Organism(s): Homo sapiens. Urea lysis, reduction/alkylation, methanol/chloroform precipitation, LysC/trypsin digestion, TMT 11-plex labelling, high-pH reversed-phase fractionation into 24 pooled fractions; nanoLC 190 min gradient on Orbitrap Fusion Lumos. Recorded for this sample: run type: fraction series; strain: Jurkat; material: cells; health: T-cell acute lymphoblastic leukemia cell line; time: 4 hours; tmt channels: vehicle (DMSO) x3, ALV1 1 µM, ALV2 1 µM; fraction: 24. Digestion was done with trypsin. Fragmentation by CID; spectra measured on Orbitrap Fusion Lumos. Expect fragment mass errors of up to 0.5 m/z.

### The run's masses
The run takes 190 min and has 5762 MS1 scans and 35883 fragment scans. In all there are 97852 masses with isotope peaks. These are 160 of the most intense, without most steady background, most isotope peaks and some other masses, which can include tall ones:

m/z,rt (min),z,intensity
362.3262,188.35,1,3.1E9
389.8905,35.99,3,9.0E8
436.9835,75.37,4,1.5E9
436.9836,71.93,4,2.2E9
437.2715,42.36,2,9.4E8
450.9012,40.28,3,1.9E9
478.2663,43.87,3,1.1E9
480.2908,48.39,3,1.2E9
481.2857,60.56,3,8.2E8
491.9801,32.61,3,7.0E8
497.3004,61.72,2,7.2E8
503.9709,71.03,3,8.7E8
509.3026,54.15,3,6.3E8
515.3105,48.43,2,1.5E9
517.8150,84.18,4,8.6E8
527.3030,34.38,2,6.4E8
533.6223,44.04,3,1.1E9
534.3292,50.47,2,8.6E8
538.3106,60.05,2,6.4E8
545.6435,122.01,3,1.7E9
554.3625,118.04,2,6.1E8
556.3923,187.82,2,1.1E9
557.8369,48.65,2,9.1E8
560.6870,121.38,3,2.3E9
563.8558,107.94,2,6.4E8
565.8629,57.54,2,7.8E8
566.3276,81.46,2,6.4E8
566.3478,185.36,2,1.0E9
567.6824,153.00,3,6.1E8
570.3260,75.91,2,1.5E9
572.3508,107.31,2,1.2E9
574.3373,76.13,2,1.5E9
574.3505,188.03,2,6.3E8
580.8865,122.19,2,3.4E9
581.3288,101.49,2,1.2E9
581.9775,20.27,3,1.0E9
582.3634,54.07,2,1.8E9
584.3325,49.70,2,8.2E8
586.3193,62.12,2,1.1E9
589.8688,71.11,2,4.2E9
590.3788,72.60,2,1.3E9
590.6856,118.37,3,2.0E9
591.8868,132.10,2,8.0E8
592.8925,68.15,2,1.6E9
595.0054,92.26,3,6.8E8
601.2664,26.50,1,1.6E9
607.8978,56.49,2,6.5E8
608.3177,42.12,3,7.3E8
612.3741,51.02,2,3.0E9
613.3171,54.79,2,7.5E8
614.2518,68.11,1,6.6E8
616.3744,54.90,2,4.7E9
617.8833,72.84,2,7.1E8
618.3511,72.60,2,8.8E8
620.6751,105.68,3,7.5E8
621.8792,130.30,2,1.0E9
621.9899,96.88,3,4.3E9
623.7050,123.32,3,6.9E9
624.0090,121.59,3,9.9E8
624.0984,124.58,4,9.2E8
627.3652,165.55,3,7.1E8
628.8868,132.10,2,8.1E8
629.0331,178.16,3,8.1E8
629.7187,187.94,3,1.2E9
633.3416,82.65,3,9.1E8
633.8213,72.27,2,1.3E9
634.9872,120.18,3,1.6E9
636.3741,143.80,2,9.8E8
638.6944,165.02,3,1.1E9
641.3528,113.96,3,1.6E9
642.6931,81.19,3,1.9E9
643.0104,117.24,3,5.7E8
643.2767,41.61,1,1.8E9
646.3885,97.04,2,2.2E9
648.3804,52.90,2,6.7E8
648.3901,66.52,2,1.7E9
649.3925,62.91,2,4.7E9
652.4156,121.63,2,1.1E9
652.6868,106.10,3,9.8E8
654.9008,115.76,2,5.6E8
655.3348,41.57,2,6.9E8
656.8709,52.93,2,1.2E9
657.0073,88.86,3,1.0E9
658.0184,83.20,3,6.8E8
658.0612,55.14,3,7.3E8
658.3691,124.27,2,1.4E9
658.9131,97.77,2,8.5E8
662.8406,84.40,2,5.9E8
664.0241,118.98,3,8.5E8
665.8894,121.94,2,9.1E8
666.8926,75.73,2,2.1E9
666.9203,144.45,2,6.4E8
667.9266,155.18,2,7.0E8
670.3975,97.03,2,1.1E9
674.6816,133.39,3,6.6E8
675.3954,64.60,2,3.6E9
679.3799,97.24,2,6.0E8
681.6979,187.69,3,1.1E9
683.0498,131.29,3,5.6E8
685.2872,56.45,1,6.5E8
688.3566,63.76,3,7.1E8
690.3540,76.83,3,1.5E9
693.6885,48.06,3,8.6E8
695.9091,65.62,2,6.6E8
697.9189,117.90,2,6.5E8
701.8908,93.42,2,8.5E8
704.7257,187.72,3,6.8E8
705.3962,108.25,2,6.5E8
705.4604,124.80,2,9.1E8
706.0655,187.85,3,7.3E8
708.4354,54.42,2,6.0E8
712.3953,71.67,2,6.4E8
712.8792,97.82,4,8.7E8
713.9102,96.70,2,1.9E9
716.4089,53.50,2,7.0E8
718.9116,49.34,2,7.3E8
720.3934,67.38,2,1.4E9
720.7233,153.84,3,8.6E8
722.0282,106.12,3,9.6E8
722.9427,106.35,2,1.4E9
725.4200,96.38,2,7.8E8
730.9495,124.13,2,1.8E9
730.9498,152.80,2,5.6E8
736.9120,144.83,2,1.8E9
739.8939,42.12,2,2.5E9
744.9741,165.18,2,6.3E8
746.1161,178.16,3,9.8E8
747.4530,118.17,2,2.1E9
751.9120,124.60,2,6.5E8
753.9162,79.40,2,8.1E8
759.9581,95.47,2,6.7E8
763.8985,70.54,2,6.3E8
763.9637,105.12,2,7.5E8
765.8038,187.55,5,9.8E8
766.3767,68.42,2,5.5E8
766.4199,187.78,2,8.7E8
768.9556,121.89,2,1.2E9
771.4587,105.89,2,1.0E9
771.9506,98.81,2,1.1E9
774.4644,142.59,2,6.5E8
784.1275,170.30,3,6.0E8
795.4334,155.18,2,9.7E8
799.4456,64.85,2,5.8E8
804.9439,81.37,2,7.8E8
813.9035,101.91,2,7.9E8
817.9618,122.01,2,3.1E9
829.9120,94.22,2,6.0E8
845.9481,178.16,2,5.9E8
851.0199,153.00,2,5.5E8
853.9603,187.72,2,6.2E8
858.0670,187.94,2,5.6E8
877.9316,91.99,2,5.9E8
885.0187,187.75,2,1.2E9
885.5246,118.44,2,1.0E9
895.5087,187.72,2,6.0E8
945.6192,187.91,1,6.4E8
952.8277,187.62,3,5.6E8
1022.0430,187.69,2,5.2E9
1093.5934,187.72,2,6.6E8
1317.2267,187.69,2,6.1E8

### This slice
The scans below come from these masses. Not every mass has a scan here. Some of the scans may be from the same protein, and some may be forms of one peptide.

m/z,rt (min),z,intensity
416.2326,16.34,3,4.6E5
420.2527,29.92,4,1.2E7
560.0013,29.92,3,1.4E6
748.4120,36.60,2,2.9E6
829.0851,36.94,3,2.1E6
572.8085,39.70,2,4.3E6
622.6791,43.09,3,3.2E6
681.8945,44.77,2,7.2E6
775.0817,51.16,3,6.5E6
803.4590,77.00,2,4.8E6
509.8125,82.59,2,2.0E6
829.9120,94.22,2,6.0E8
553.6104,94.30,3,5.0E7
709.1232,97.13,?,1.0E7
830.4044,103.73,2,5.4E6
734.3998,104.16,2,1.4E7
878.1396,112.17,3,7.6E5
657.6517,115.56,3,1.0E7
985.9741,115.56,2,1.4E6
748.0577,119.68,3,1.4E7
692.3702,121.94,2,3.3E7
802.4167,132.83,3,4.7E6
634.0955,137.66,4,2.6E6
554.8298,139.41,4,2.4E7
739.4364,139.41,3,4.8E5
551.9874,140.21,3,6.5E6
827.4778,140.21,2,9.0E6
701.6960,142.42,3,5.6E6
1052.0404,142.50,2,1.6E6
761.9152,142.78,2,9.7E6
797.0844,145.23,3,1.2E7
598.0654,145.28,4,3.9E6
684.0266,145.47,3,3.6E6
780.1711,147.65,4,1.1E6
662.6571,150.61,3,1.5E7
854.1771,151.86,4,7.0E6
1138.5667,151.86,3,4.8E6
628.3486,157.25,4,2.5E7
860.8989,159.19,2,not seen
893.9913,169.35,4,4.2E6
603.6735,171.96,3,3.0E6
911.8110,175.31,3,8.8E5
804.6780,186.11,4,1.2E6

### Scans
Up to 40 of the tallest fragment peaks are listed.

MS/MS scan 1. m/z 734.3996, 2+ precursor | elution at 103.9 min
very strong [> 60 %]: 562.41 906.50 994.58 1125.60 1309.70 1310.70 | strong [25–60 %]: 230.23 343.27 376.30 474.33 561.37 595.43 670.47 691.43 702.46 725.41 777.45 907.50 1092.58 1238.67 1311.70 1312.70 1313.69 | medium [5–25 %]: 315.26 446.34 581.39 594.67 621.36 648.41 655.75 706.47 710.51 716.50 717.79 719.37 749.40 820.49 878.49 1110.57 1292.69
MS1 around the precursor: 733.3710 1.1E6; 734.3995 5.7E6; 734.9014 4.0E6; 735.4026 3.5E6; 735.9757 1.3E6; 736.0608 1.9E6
Possible identities:
* [+229.1629]-LMSSEEWK[+229.1629] (confidence 0.99)
Matched peaks: 315.26 a1 | 343.27 b1 | 376.30 y1 | 446.34 a2 | 474.33 b2 | 561.37 b3 | 562.41 y2 | 648.41 b4 | 691.43 y3 | 725.41 prec-18^2 | 749.40 a5 | 777.45 b5 | 820.49 y4 | 878.49 a6 | 906.50 b6 | 907.50 y5 | 994.58 y6 | 1092.58 b7 | 1125.60 y7

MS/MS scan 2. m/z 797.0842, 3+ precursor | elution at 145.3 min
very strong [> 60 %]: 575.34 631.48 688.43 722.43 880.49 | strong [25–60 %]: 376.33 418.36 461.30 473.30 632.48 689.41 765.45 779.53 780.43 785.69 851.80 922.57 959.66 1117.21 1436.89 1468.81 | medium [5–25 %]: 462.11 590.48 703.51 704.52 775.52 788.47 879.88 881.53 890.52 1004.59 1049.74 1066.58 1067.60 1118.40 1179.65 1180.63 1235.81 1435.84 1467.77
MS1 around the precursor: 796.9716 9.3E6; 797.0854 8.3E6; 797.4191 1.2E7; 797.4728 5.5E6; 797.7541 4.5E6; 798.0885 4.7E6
Possible identities:
* [+229.1629]-QDLYMWLSNSPHGPSAK[+229.1629] (confidence 0.99)
Matched peaks: 376.33 y1 | 473.30 b2 | 590.48 b7^2 | 631.48 y4 | 632.48 y4 M+1 | 688.43 y5 | 689.41 y5 M+1 | 851.80 b12^2 | 879.88 b13^2 | 880.49 b5 | 881.53 b5 M+1 | 922.57 y7 | 1066.58 b6 | 1179.65 b7 | 1467.77 b10

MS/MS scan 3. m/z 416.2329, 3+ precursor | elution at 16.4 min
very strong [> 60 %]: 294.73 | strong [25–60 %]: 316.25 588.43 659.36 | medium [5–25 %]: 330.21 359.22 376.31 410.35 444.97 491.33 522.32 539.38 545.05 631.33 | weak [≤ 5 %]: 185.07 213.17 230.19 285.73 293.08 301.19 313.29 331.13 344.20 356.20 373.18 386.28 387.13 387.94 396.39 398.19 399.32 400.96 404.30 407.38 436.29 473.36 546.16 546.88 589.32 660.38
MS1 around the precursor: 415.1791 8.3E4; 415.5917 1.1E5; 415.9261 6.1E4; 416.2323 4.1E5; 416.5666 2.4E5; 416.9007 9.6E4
Possible identities:
* [+229.1629]-WGDDAPK[+229.1629] (confidence 0.40)
Matched peaks: 294.73 b3^2 | 330.21 y4^2 | 359.22 y1-17 | 376.31 y1 | 436.29 b6^2 | 588.43 b3 | 589.32 b3 M+1 | 659.36 y4 | 660.38 y4 M+1

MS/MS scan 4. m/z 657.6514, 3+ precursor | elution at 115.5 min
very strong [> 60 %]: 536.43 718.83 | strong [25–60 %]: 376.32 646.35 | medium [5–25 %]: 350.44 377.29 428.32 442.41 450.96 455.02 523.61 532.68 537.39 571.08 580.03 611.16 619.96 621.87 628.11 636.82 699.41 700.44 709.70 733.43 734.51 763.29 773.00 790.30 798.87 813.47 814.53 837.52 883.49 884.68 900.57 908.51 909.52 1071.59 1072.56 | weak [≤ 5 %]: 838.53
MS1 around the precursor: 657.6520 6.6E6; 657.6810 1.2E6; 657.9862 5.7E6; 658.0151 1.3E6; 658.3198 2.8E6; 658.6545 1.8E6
Possible identities:
* [+229.1629]-AMFEEAYSNYC[+57.0215]K[+229.1629] (confidence 0.99)
Matched peaks: 350.44 y3^2 | 376.32 y1 | 377.29 y1 M+1 | 450.96 y5^2 | 455.02 b6^2 | 532.68 y6^2 | 536.43 y2 or b7^2 | 571.08 b8-18^2 | 580.03 b8^2 | 636.82 b9^2 | 699.41 y3 | 700.44 y3 M+1 | 813.47 y4 | 837.52 b5 | 883.49 y5-17 | 900.57 y5 | 908.51 b6 | 1071.59 b7

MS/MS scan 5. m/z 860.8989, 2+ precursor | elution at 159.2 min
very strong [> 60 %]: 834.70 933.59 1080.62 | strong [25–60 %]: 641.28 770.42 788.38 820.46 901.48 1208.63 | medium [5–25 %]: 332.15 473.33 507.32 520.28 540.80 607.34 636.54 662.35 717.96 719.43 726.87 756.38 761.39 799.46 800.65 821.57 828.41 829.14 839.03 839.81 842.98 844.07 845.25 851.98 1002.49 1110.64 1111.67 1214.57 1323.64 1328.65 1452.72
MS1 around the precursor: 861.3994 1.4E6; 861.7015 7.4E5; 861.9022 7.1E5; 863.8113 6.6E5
Possible identities:
* [+229.1629]-YNPDTLFQDESY (confidence 0.99)
Matched peaks: 507.32 b2 | 641.28 y5 | 719.43 b4 | 788.38 y6 | 820.46 b5 | 821.57 b5 M+1 | 851.98 prec-18^2 | 901.48 y7 | 933.59 b6 | 1002.49 y8 | 1080.62 b7 | 1208.63 b8 | 1214.57 y10 | 1323.64 b9 | 1328.65 y11 | 1452.72 b10

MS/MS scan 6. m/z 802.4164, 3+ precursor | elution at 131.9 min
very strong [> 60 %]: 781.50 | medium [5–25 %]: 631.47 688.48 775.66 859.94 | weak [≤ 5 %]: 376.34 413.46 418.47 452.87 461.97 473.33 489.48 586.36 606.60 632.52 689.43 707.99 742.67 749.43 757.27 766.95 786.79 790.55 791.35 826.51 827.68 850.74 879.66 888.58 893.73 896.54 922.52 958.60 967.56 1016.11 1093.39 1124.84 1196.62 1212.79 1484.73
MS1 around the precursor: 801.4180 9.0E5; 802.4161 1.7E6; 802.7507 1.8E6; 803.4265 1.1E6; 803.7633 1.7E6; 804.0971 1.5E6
Compared with scan 2, this peptide measures about 16.00 Da heavier. Recurring here: that scan's b2, y1, y4, y5 and y7. Moved by the same mass: that scan's b5 to 896.54.
Possible identities:
* [+229.1629]-QDLYM[+15.9949]WLSNSPHGPSAK[+229.1629] (confidence 0.99)
Matched peaks: 376.34 y1 | 413.46 y6^2 | 461.97 y7^2 | 473.33 b2 | 586.36 b3 | 631.47 y4 | 632.52 y4 M+1 | 688.48 y5 | 689.43 y5 M+1 | 742.67 b10^2 | 749.43 b4 | 781.50 b11-18^2 | 896.54 b5 | 922.52 y7

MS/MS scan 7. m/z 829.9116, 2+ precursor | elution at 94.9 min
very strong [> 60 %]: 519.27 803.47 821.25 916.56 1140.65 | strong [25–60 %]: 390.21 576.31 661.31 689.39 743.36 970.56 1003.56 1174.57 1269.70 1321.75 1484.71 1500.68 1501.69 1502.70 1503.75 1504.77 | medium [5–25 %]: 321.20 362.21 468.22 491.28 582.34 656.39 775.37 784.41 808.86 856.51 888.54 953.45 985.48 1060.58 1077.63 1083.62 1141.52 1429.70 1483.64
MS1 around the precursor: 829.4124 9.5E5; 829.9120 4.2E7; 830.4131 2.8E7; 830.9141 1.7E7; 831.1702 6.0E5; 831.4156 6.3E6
Possible identities:
* [+229.1629]-C[+57.0215]EGINISGNFYR (confidence 0.99)
Matched peaks: 321.20 y2-17 | 362.21 a1 | 390.21 b1 | 468.22 y3-17 | 491.28 a2 | 519.27 b2 | 576.31 b3 | 582.34 y4-17 | 656.39 y5 | 689.39 b4 | 743.36 y6 | 775.37 a5 | 803.47 b5 | 821.25 prec-18^2 | 856.51 y7 | 888.54 a6 | 916.56 b6 | 953.45 y8-17 | 970.56 y8 | 985.48 b7-18 | 1003.56 b7 | 1060.58 b8 | 1083.62 y9 | 1140.65 y10 | 1141.52 y10 M+1 | 1174.57 b9 | 1269.70 y11 | 1321.75 b10 | 1484.71 b11

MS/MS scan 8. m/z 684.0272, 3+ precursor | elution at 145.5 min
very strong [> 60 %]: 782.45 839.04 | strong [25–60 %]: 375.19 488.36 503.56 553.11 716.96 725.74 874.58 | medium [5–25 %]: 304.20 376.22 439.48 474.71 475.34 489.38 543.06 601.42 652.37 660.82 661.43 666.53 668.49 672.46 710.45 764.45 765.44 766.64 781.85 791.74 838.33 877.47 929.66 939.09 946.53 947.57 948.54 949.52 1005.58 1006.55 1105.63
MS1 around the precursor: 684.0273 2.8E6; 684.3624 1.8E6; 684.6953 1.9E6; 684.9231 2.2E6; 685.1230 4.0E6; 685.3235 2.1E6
Possible identities:
* [+229.1629]-YQNELAGVDTELLAER (confidence 0.99)
Matched peaks: 304.20 y2 | 375.19 y3 | 488.36 y4 | 503.56 b7^2 | 553.11 b8^2 | 601.42 y5 | 660.82 b10^2 | 725.74 b11^2 | 764.45 b4 | 781.85 b12^2 | 877.47 b5 | 929.66 b15-18^2 | 946.53 y8 | 1005.58 b7 | 1006.55 b7 M+1

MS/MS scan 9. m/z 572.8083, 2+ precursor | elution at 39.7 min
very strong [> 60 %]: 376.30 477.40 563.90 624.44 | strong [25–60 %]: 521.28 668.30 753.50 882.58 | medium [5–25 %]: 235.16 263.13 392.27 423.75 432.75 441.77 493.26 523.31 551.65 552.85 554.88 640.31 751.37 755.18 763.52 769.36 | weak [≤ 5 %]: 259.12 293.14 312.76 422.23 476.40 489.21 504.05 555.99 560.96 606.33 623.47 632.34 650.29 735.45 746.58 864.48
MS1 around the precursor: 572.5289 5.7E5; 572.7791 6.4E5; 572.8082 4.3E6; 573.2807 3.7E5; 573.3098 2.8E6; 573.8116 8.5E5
Possible identities:
* VYEEFTK[+229.1629] (confidence 0.99)
Matched peaks: 235.16 a2 | 263.13 b2 | 376.30 y1 | 392.27 b3 | 432.75 y5-18^2 | 441.77 y5^2 | 477.40 y2 | 493.26 a4 | 521.28 b4 | 523.31 y6^2 | 563.90 prec-18^2 | 606.33 y3-18 | 624.44 y3 | 640.31 a5 | 650.29 b5-18 | 668.30 b5 | 735.45 y4-18 | 751.37 b6-18 | 753.50 y4 | 769.36 b6 | 864.48 y5-18 | 882.58 y5

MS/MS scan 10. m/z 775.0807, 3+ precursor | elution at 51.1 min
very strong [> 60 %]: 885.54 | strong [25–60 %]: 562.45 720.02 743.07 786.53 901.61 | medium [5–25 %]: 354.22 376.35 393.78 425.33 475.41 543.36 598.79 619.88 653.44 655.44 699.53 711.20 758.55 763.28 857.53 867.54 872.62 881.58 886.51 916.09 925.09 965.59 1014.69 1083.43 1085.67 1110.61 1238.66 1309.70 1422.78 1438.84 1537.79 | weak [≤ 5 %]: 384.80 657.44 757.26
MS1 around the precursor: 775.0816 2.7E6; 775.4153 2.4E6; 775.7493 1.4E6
Possible identities:
* [+229.1629]-PSENEVPQQAIDSHSVK[+229.1629] (confidence 0.99)
Matched peaks: 376.35 y1 | 475.41 y2 | 562.45 y3 | 619.88 b9^2 | 655.44 b10^2 | 657.44 b4 | 699.53 y4 | 711.20 y11-18^2 | 720.02 y11^2 | 758.55 a5 | 786.53 y5 | 857.53 a6 | 867.54 b6-18 | 872.62 b14-18^2 | 881.58 b14^2 | 885.54 b6 | 886.51 b6 M+1 | 901.61 y6 | 916.09 b15-18^2 | 925.09 b15^2 | 965.59 b7-17 or b16-18^2 | 1014.69 y7 | 1085.67 y8 | 1110.61 b8 | 1238.66 b9 | 1309.70 b10 | 1422.78 b11 | 1438.84 y11 | 1537.79 b12

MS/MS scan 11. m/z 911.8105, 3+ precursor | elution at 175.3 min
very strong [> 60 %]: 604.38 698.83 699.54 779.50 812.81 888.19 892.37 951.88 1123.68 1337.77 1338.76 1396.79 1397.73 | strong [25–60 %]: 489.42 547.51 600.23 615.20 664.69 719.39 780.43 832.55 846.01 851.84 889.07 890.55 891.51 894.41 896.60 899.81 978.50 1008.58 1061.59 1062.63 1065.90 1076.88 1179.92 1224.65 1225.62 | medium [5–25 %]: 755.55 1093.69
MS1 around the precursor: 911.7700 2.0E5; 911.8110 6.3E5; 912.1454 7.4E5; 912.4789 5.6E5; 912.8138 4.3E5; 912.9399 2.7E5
Possible identities:
* [+229.1629]-GYLTDLNSMIPTHGGDIN[+0.9840]DIK[+229.1629] (confidence 0.98)
Matched peaks: 489.42 y2 | 604.38 y3 | 698.83 y11^2 | 719.39 y4 | 755.55 y12^2 | 779.50 b5 | 780.43 b5 M+1 | 832.55 y5 | 894.41 b15^2 | 951.88 b16^2 | 978.50 y16^2 | 1061.59 y8 | 1062.63 y8 M+1 | 1065.90 b18^2 | 1093.69 b8 | 1179.92 b20^2 | 1224.65 b9 | 1337.77 b10 | 1338.76 b10 M+1 | 1396.79 y11 | 1397.73 y11 M+1

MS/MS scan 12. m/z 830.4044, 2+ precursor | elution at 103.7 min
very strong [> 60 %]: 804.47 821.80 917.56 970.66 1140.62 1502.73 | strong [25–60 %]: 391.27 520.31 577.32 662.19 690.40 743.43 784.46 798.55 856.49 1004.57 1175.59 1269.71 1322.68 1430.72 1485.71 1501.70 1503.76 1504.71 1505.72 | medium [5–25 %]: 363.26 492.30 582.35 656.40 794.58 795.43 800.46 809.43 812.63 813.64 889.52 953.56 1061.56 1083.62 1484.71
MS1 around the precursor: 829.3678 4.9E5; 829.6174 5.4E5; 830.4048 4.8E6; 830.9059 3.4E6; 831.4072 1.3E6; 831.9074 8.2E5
Possible identities: unassigned

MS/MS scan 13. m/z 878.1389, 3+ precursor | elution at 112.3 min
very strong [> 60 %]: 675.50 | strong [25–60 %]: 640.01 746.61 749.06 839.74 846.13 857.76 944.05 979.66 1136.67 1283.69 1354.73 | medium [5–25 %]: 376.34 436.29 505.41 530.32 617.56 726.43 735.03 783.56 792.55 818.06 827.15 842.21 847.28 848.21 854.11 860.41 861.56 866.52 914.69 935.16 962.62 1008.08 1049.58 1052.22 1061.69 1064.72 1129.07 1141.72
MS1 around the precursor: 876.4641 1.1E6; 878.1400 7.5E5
Possible identities:
* [+229.1629]-SNVPVSTINHAFSSSEAGIEK[+229.1629] (confidence 0.99)
Matched peaks: 376.34 y1 | 505.41 y2 | 530.32 b3 | 640.01 b10^2 | 675.50 y4 | 726.43 b5 | 735.03 y19^3 | 746.61 y5 or y12^2 | 749.06 b12^2 | 783.56 b13-18^2 | 792.55 b13^2 | 827.15 b14-18^2 | 860.41 y14^2 | 914.69 b7 | 935.16 b16-18^2 | 944.05 b16^2 | 962.62 y7 | 979.66 b17^2 | 1008.08 b18^2 | 1049.58 y8 | 1052.22 y18^2 | 1064.72 b19^2 | 1129.07 b20^2 | 1136.67 y9 | 1141.72 b9 | 1283.69 y10 | 1354.73 y11

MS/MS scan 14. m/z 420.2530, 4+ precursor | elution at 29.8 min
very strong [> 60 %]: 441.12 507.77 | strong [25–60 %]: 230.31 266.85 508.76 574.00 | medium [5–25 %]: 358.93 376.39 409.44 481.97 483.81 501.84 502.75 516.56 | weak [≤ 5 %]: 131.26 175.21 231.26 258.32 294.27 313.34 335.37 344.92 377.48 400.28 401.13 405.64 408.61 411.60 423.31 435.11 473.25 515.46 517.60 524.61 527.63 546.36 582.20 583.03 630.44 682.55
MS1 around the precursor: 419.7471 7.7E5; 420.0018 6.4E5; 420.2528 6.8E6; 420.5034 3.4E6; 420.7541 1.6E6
Possible identities:
* [+229.1629]-K[+229.1629]EEWDRK[+229.1629] (confidence 0.99)
Matched peaks: 266.85 y2^2 | 358.93 b2^2 | 376.39 y1 | 377.48 y1 M+1 | 481.97 y5^2 | 507.77 b4-18^2 or b4-17^2 | 516.56 b4^2 | 546.36 y6^2 | 574.00 b5^2

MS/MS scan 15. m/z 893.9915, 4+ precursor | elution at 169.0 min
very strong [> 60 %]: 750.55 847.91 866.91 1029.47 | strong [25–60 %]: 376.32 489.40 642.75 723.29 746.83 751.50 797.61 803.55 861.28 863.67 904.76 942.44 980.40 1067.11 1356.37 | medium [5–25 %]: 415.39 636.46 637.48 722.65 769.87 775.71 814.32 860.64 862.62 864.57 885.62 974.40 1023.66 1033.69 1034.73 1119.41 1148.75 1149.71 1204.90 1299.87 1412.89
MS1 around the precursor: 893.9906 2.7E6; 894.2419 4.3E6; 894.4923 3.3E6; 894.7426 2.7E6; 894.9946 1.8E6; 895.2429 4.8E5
Possible identities:
* [+229.1629]-K[+229.1629]IEPELDGSAQVTSHDASTN[+0.9840]GLINFIK[+229.1629] (confidence 0.55)
* [+229.1629]-K[+229.1629]IEPELDGSAQVTSHDASTNGLIN[+0.9840]FIK[+229.1629] (confidence 0.35)
Matched peaks under the best match: 376.32 y1 | 415.39 b3^2 | 489.40 y2 | 636.46 y3 | 637.48 y3 M+1 | 642.75 b7^2 | 746.83 b17^3 | 750.55 y4 | 751.50 y4 M+1 | 775.71 b18^3 | 814.32 b11^2 | 847.91 b20^3 | 863.67 y5 | 864.57 y5 M+1 | 866.91 b21^3 | 974.40 y16^2 | 1033.69 y7 | 1119.41 b17^2 | 1148.75 y8

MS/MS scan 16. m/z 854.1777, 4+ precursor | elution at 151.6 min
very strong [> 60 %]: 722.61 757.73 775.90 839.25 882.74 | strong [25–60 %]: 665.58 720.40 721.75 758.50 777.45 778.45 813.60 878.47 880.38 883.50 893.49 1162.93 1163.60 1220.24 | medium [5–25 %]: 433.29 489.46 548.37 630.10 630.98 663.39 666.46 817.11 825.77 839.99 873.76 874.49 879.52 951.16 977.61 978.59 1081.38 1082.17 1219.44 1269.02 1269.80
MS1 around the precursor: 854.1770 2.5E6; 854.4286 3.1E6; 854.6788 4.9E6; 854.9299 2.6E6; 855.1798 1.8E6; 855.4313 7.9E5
Possible identities:
* [+229.1629]-QQGHFNSMVALAYSPDGQYIVTGGDDGK[+229.1629] (confidence 0.99)
Matched peaks: 433.29 y2 | 489.46 y8^2 | 548.37 y3 | 630.10 b9^2 | 663.39 y4 | 665.58 b10^2 | 720.40 y5 | 757.73 b12^2 | 777.45 y6 | 778.45 y6 M+1 | 817.11 y14-18^2 | 825.77 y14^2 | 839.25 b13^2 | 873.76 b14-18^2 | 878.47 y7 | 879.52 y7 M+1 | 882.74 b14^2 | 951.16 y16^2 | 977.61 y8 | 978.59 y8 M+1 | 1081.38 b18^2 | 1162.93 b19^2 | 1219.44 b20^2 | 1269.02 b21^2

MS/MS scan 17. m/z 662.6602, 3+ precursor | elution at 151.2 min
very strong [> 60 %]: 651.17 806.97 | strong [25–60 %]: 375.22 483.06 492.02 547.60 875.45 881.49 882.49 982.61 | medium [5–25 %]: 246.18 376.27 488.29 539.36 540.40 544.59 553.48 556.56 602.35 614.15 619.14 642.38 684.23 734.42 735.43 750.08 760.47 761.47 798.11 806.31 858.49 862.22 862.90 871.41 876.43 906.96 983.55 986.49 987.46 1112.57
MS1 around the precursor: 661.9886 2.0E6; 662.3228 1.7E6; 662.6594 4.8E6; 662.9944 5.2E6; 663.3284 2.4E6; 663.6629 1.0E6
Possible identities:
* [+229.1629]-LEFDFTEDTGNIEAR (confidence 0.99)
Matched peaks: 246.18 y2 | 375.22 y3 | 376.27 y3 M+1 | 488.29 y4 | 492.02 b6^2 | 547.60 b7-18^2 | 553.48 y10^2 | 556.56 b7^2 | 602.35 y5 | 614.15 b8^2 | 642.38 y6-17 | 734.42 b4 | 750.08 b11^2 | 760.47 y7 | 806.31 b12^2 | 871.41 b13^2 | 875.45 y8 | 876.43 y8 M+1 | 881.49 b5 | 982.61 b6 | 983.55 b6 M+1 | 986.49 y9-18 | 987.46 y9-17

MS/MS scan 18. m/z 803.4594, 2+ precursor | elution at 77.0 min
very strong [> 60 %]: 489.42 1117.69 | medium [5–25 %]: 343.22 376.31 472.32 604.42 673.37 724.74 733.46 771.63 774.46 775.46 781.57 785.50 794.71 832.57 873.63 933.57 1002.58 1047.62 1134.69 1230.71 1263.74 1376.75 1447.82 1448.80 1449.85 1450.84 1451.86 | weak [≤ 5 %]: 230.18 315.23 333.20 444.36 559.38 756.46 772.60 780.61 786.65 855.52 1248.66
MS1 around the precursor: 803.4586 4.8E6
Possible identities:
* [+229.1629]-IESNTVEDIK[+229.1629] (confidence 0.99)
Matched peaks: 315.23 a1 | 343.22 b1 | 376.31 y1 | 444.36 a2 | 472.32 b2 | 489.42 y2 | 559.38 b3 | 604.42 y3 | 673.37 b4 | 733.46 y4 | 756.46 b5-18 | 774.46 b5 | 794.71 prec-18^2 | 832.57 y5 | 855.52 b6-18 | 873.63 b6 | 933.57 y6 | 1002.58 b7 | 1047.62 y7 | 1117.69 b8 | 1134.69 y8 | 1230.71 b9 | 1263.74 y9

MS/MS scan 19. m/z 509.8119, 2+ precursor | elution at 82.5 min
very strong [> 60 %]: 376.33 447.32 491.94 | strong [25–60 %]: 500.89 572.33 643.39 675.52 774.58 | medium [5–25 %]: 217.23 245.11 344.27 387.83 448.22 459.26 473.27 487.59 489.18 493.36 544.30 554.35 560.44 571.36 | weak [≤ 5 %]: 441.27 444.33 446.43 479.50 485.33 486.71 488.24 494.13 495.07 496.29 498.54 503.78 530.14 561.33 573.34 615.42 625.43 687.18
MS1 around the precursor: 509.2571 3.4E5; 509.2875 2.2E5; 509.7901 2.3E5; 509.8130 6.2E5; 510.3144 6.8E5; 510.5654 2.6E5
Possible identities:
* MLVDLAK[+229.1629] (confidence 0.99)
Matched peaks: 217.23 a2 | 245.11 b2 | 344.27 b3 | 376.33 y1 | 387.83 y5^2 | 441.27 b4-18 | 444.33 y6^2 | 447.32 y2 | 448.22 y2 M+1 | 459.26 b4 | 500.89 prec-18^2 | 544.30 a5 | 554.35 b5-18 | 560.44 y3 | 561.33 y3 M+1 | 572.33 b5 | 573.34 b5 M+1 | 615.42 a6 | 625.43 b6-18 | 643.39 b6 | 675.52 y4 | 774.58 y5

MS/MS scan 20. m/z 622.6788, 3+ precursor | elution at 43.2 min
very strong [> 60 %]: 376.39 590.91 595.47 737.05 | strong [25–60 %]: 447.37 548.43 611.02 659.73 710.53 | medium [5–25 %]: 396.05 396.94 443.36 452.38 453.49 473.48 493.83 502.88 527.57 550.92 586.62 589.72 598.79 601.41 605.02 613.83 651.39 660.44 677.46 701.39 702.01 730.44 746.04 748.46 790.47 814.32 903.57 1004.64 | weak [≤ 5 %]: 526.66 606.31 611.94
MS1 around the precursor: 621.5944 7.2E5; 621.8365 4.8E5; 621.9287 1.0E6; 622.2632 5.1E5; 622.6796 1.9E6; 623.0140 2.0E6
Possible identities:
* [+229.1629]-TTQETITNAETAK[+229.1629] (confidence 0.99)
Matched peaks: 376.39 y1 | 443.36 b6-18^2 | 447.37 y2 | 452.38 b6^2 | 473.48 y7-18^2 | 493.83 b7-18^2 | 502.88 b7^2 | 548.43 y3 | 550.92 b8-18^2 | 589.72 y9^2 | 595.47 b9^2 | 659.73 b10^2 | 677.46 y4 | 701.39 b11-18^2 | 710.53 b11^2 | 730.44 y5-18 | 737.05 b12-18^2 | 746.04 b12^2 | 748.46 y5 | 790.47 b5 | 903.57 b6 | 1004.64 b7

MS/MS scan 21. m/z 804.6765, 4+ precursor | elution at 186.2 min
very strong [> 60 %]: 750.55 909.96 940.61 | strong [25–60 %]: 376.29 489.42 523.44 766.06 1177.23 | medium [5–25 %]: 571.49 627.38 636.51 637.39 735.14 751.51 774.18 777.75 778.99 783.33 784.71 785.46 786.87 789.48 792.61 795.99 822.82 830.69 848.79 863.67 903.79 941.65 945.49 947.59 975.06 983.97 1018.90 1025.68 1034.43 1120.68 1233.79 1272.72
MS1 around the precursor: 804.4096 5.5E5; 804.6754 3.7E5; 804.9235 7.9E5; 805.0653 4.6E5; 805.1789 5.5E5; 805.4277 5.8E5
Possible identities:
* [+229.1629]-IEPELDGSAQVTSHDASTN[+0.9840]GLINFIK[+229.1629] (confidence 0.85)
Matched peaks: 376.29 y1 | 489.42 y2 | 571.49 b9^2 | 636.51 y3 | 637.39 y3 M+1 | 750.55 y4 | 751.51 y4 M+1 | 778.99 b13^2 | 830.69 y13^2 | 863.67 y5 | 940.61 b16^2 | 975.06 b17-18^2 | 983.97 b17^2 | 1025.68 b18-18^2 | 1034.43 b18^2 | 1120.68 b20^2 | 1177.23 b21^2 | 1233.79 b22^2

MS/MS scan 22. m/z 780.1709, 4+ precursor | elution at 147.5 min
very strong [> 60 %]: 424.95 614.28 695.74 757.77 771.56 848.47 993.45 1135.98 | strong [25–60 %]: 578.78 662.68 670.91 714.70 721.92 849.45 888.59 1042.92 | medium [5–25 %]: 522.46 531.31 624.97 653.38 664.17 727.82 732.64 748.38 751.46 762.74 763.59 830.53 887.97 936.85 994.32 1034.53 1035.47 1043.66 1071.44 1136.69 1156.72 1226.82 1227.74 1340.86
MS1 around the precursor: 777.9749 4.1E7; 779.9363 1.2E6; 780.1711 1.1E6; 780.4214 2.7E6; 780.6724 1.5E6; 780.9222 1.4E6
Possible identities:
* K[+229.1629]PDGTTTLGLLHPVDPIVGEPGYC[+57.0215]PVR (confidence 0.95)
Matched peaks: 424.95 y7^2 | 522.46 b8^2 | 531.31 y4 | 624.97 b16^3 | 662.68 b17^3 | 664.17 b11^2 | 695.74 b18^3 | 714.70 b19^3 | 732.64 b12^2 | 751.46 y6 | 757.77 b20^3 | 830.53 b14^2 or y7-18 | 848.47 y7 | 849.45 y7 M+1 | 936.85 b16^2 | 993.45 b17^2 | 1034.53 y9 | 1035.47 y9 M+1 | 1042.92 b18^2 | 1043.66 b8 | 1071.44 b19^2 | 1135.98 b20^2

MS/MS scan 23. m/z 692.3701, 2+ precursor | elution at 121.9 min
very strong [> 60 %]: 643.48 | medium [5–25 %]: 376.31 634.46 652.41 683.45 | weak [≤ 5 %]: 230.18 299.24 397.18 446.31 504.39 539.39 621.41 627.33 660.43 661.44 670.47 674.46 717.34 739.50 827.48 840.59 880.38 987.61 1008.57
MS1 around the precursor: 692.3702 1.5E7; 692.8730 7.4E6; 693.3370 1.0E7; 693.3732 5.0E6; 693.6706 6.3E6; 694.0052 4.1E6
Possible identities: no peptide assigned

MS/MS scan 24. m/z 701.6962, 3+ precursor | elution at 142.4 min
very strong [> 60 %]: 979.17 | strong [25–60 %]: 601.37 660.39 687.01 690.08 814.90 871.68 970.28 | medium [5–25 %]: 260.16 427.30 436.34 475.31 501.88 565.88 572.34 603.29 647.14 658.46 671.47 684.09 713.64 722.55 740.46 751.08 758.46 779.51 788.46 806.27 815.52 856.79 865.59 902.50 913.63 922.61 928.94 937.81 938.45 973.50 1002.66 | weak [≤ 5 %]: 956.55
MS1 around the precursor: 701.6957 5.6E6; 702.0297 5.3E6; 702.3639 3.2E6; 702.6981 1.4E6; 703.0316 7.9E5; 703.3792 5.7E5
Possible identities:
* [+229.1629]-NEVVSLMQANGAGGATNLQ (confidence 0.99)
Matched peaks: 260.16 y2 | 436.34 b6^2 | 475.31 y4 | 501.88 b7^2 | 565.88 b8^2 | 572.34 b3 | 601.37 b9^2 | 603.29 y6 | 658.46 b10^2 | 660.39 y7 | 671.47 b4 | 687.01 b11^2 | 713.64 b12-18^2 | 722.55 b12^2 | 740.46 b5-18 | 751.08 b13^2 | 758.46 b5 | 779.51 b14^2 | 788.46 y9 | 814.90 b15^2 | 865.59 b16^2 | 871.68 b6 | 902.50 y10 | 913.63 b17-18^2 | 922.61 b17^2 | 956.55 y11-17 | 970.28 b18-18^2 | 973.50 y11 | 979.17 b18^2 | 1002.66 b7

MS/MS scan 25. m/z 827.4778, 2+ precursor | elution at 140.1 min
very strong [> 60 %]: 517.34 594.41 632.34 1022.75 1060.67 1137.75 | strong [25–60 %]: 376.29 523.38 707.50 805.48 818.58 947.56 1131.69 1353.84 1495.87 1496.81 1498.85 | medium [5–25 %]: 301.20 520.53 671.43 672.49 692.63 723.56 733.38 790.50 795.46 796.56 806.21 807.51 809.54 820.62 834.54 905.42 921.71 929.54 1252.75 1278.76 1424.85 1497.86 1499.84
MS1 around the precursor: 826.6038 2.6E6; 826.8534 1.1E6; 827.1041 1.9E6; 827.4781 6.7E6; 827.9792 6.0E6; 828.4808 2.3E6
Possible identities:
* [+229.1629]-ATDDTTLLAFK[+229.1629] (confidence 0.99)
Matched peaks: 301.20 b1 | 376.29 y1 | 517.34 b3 | 523.38 y2 | 594.41 y3 | 632.34 b4 | 707.50 y4 | 733.38 b5 | 818.58 prec-18^2 | 820.62 y5 | 834.54 b6 | 921.71 y6 | 929.54 b7-18 | 947.56 b7 | 1022.75 y7 | 1060.67 b8 | 1131.69 b9 | 1137.75 y8 | 1252.75 y9 | 1278.76 b10 | 1353.84 y10

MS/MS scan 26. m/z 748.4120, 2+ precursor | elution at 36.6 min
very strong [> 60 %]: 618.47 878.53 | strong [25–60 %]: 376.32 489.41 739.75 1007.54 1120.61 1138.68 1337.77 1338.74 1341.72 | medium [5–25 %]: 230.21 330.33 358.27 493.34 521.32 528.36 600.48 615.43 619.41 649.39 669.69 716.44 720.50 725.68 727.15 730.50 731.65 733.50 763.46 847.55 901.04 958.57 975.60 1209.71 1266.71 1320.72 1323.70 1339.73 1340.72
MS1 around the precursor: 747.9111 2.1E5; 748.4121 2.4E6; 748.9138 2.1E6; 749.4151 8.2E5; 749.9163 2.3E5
Possible identities:
* [+229.1629]-GAYQNN[+0.9840]EIK[+229.1629] (confidence 0.99)
Matched peaks: 330.33 a2 | 358.27 b2 | 376.32 y1 | 489.41 y2 | 493.34 a3 | 521.32 b3 | 600.48 y3-18 | 618.47 y3 | 619.41 y3 M+1 | 649.39 b4 | 716.44 y4-17 | 733.50 y4 | 739.75 prec-18^2 | 763.46 b5 | 847.55 y5 | 878.53 b6 | 958.57 y6-17 | 975.60 y6 | 1007.54 b7 | 1120.61 b8 | 1138.68 y7 | 1209.71 y8

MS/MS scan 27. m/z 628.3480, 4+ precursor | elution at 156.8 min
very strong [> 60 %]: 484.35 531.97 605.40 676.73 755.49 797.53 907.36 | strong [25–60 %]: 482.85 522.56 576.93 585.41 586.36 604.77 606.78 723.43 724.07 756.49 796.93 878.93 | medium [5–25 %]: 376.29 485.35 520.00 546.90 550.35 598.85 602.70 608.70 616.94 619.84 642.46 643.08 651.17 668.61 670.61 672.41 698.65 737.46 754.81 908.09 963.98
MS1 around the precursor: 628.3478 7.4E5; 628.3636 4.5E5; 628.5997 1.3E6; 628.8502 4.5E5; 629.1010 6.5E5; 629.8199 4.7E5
Possible identities:
* [+229.1629]-GVHGSSLLHEAQFYGLTPLVR (confidence 0.90)
Matched peaks: 482.85 b12^3 | 484.35 y4 | 485.35 y4 M+1 | 531.97 b13^3 | 585.41 y5 | 586.36 b14^3 or y15^3 | 605.40 b15^3 | 676.73 b17^3 | 698.65 y6 | 723.43 b12^2 | 755.49 y7 | 756.49 y7 M+1 | 796.93 b13^2 | 878.93 y15^2 or b14^2 | 907.36 b15^2 | 963.98 b16^2

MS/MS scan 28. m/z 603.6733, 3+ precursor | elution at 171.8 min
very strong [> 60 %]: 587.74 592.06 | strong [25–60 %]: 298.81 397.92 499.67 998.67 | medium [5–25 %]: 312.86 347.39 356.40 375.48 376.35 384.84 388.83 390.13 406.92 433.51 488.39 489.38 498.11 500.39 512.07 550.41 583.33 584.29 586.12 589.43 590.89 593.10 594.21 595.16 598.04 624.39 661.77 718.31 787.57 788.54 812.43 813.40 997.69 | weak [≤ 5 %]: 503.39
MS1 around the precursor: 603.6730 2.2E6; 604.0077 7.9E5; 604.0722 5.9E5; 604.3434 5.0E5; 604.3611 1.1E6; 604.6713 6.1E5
Possible identities:
* [+229.1629]-C[+57.0215]PHSTPLWLLLSR (confidence 0.99)
Matched peaks: 312.86 b3^2 | 356.40 b4^2 | 390.13 b1 | 397.92 b5-18^2 | 406.92 b5^2 | 488.39 y4 | 499.67 y8^2 | 512.07 b7^2 | 598.04 prec-18^3 | 624.39 b3 | 661.77 b9^2 or y11^2 | 718.31 b10^2 | 787.57 y6 | 812.43 b5 | 813.40 b5 M+1 | 997.69 y8

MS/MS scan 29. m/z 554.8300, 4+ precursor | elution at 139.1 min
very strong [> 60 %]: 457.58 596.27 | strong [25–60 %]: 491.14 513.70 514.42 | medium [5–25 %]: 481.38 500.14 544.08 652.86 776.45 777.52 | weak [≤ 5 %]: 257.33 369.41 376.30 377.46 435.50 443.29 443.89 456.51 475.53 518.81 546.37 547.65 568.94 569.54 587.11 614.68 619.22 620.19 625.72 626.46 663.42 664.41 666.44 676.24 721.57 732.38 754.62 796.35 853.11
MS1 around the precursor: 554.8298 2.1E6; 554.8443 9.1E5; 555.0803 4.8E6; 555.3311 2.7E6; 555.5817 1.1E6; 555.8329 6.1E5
Possible identities:
* [+229.1629]-QSAFLHLPLPEQIHK[+229.1629] (confidence 0.99)
Matched peaks: 257.33 y2^2 | 376.30 y1 | 457.58 b6^2 | 491.14 y6^2 | 513.70 b7^2 | 596.27 y8^2 | 626.46 y3 | 652.86 y9^2 | 663.42 b4 | 664.41 b4 M+1 | 776.45 b5

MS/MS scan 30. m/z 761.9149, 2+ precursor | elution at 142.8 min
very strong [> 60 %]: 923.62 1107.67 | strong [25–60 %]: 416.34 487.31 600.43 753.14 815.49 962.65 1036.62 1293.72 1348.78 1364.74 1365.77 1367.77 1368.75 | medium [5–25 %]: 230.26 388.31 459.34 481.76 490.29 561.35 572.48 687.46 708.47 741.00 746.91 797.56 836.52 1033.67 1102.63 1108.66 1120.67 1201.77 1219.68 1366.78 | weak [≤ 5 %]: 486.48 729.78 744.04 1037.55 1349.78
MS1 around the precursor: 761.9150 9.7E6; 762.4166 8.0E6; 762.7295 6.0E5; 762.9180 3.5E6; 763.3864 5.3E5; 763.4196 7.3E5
Possible identities:
* [+229.1629]-WAISQFASVER (confidence 0.99)
Matched peaks: 388.31 a1 | 416.34 b1 | 459.34 a2 | 487.31 b2 | 490.29 y4 | 561.35 y5 | 572.48 a3 | 600.43 b3 | 687.46 b4 | 708.47 y6 | 753.14 prec-18^2 | 797.56 b5-18 | 815.49 b5 | 836.52 y7 | 923.62 y8 | 962.65 b6 | 1033.67 b7 | 1036.62 y9 | 1037.55 y9 M+1 | 1102.63 b8-18 | 1107.67 y10 | 1108.66 y10 M+1 | 1120.67 b8 | 1201.77 b9-18 | 1219.68 b9 | 1348.78 b10 | 1349.78 b10 M+1

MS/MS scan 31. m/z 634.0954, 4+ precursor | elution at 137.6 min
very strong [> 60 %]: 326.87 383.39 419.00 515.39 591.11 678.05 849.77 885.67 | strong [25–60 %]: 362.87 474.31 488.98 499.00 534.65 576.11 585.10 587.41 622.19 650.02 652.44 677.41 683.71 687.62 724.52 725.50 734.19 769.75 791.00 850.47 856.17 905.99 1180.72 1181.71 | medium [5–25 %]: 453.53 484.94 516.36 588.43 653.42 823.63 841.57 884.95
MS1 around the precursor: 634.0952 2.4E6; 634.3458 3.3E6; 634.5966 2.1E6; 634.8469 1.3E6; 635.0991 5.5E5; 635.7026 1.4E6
Possible identities:
* [+229.1629]-TALHLAC[+57.0215]ATGQPEMVHLLVSR (confidence 0.99)
Matched peaks: 326.87 b4^2 | 362.87 y6^2 | 383.39 b5^2 | 419.00 b6^2 | 474.31 y4 | 499.00 b7^2 | 515.39 b3 | 516.36 b3 M+1 | 585.10 b9^2 | 587.41 y5 | 588.43 y5 M+1 | 591.11 y10^2 | 650.02 b16^3 | 652.44 b4 | 653.42 b4 M+1 | 677.41 b11^2 | 683.71 y12^2 | 687.62 b17^3 | 724.52 y6 | 734.19 y13^2 | 769.75 y14^2 | 823.63 y7 | 849.77 y15^2 | 856.17 b14^2 | 884.95 y16^2 | 1180.72 y10 | 1181.71 y10 M+1

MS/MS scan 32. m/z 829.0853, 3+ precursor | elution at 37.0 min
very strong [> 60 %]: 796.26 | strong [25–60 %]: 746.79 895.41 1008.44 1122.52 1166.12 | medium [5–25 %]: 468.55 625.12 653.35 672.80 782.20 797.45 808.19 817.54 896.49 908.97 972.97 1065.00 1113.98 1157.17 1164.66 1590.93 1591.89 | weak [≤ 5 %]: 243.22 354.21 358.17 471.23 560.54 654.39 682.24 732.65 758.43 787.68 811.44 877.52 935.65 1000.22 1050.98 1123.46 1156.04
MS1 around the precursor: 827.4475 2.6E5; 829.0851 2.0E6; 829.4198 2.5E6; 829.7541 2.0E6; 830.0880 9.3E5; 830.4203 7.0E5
Possible identities:
* [+229.1629]-TC[+57.0215]SK[+229.1629]PSENEVPQQAIDSH (confidence 0.99)
Matched peaks: 243.22 y2 | 358.17 y3 | 468.55 b4^2 | 471.23 y4 | 625.12 b7^2 | 653.35 y6-17 | 654.39 y6-17 M+1 | 746.79 b9^2 | 796.26 b10^2 | 877.52 y8-18 | 895.41 y8 | 896.49 y8 M+1 | 908.97 b12^2 | 935.65 b4 | 972.97 b13^2 | 1008.44 b14^2 | 1065.00 b15^2 | 1122.52 b16^2 | 1590.93 b10

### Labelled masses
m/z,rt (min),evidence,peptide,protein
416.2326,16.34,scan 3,[+229.1629]-WGDDAPK[+229.1629] (only a guess),"INTS4, if the peptide is right"
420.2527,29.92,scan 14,[+229.1629]-K[+229.1629]EEWDRK[+229.1629],SSRP1
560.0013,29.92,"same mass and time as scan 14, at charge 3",[+229.1629]-K[+229.1629]EEWDRK[+229.1629],SSRP1
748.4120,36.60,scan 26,[+229.1629]-GAYQNN[+0.9840]EIK[+229.1629],APOB
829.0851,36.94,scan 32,[+229.1629]-TC[+57.0215]SK[+229.1629]PSENEVPQQAIDSH,TACC1
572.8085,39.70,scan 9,VYEEFTK[+229.1629],INTS4
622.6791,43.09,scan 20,[+229.1629]-TTQETITNAETAK[+229.1629],GPI
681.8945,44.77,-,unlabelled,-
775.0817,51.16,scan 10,[+229.1629]-PSENEVPQQAIDSHSVK[+229.1629],TACC1
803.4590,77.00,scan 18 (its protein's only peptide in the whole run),[+229.1629]-IESNTVEDIK[+229.1629],CEP162 (rests on one peptide)
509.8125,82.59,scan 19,MLVDLAK[+229.1629],GPI
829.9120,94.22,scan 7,[+229.1629]-C[+57.0215]EGINISGNFYR,RPL13A
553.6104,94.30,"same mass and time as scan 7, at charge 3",[+229.1629]-C[+57.0215]EGINISGNFYR,RPL13A
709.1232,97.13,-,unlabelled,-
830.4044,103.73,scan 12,unlabelled,-
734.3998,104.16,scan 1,[+229.1629]-LMSSEEWK[+229.1629],MYO7B
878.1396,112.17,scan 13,[+229.1629]-SNVPVSTINHAFSSSEAGIEK[+229.1629],TACC1
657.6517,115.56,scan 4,[+229.1629]-AMFEEAYSNYC[+57.0215]K[+229.1629],COQ8A
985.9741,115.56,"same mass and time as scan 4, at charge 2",[+229.1629]-AMFEEAYSNYC[+57.0215]K[+229.1629],COQ8A
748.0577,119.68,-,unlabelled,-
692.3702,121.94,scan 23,unlabelled,-
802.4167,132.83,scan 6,[+229.1629]-QDLYM[+15.9949]WLSNSPHGPSAK[+229.1629],BRIX1
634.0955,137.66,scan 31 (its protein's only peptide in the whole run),[+229.1629]-TALHLAC[+57.0215]ATGQPEMVHLLVSR,ANKRD36 (or a close relative) (rests on one peptide)
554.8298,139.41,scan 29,[+229.1629]-QSAFLHLPLPEQIHK[+229.1629],INTS4
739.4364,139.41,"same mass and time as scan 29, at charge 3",[+229.1629]-QSAFLHLPLPEQIHK[+229.1629],INTS4
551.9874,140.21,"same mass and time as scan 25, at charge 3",[+229.1629]-ATDDTTLLAFK[+229.1629],MYO7B
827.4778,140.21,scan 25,[+229.1629]-ATDDTTLLAFK[+229.1629],MYO7B
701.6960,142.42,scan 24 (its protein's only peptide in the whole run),[+229.1629]-NEVVSLMQANGAGGATNLQ,CDKN2C (rests on one peptide)
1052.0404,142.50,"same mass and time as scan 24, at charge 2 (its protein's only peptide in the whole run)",[+229.1629]-NEVVSLMQANGAGGATNLQ,CDKN2C (rests on one peptide)
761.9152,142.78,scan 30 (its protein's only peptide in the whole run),[+229.1629]-WAISQFASVER,USP1 (rests on one peptide)
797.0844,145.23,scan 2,[+229.1629]-QDLYMWLSNSPHGPSAK[+229.1629],BRIX1
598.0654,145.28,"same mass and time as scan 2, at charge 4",[+229.1629]-QDLYMWLSNSPHGPSAK[+229.1629],BRIX1
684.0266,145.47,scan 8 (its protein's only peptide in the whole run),[+229.1629]-YQNELAGVDTELLAER,SMG5 (rests on one peptide)
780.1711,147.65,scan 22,K[+229.1629]PDGTTTLGLLHPVDPIVGEPGYC[+57.0215]PVR,BRD7
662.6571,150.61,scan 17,[+229.1629]-LEFDFTEDTGNIEAR,TACC1
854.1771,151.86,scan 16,[+229.1629]-QQGHFNSMVALAYSPDGQYIVTGGDDGK[+229.1629],PWP2
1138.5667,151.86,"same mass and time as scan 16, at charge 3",[+229.1629]-QQGHFNSMVALAYSPDGQYIVTGGDDGK[+229.1629],PWP2
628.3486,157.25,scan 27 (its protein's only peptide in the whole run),[+229.1629]-GVHGSSLLHEAQFYGLTPLVR,SHKBP1 (rests on one peptide)
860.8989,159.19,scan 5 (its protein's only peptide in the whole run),[+229.1629]-YNPDTLFQDESY,CHD8 (rests on one peptide)
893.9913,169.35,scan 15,[+229.1629]-K[+229.1629]IEPELDGSAQVTSHDASTN[+0.9840]GLINFIK[+229.1629] (site uncertain),GPI
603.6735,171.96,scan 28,[+229.1629]-C[+57.0215]PHSTPLWLLLSR,PRPF6
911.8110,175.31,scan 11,[+229.1629]-GYLTDLNSMIPTHGGDIN[+0.9840]DIK[+229.1629],PRPF6
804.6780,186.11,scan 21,[+229.1629]-IEPELDGSAQVTSHDASTN[+0.9840]GLINFIK[+229.1629],GPI

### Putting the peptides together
- Scans 1 and 25: 2 peptides of Unconventional myosin-VIIb (MYO7B, Q6PIF6). These scans cover residues 1514-1524 and 1968-1975 of its 2116 residues.
- Scans 9 and 29: 2 peptides of Integrator complex subunit 4 (INTS4, Q96HW7). These scans cover residues 9-15 and 805-819 of its 963 residues. Scan 3 may belong here too.
- Scans 10, 13, 17 and 32: 4 peptides of Transforming acidic coiled-coil-containing protein 1 (TACC1, O75410). These scans cover residues 113-133, 320-334 and 537-557 of its 805 residues.
- Scans 11 and 28: 2 peptides of Pre-mRNA-processing factor 6 (PRPF6, O94906). These scans cover residues 272-292 and 739-751 of its 941 residues.
- Scans 15, 19, 20 and 21: 4 peptides of Glucose-6-phosphate isomerase (GPI, P06744). These scans cover residues 67-73, 214-226 and 524-550 of its 558 residues.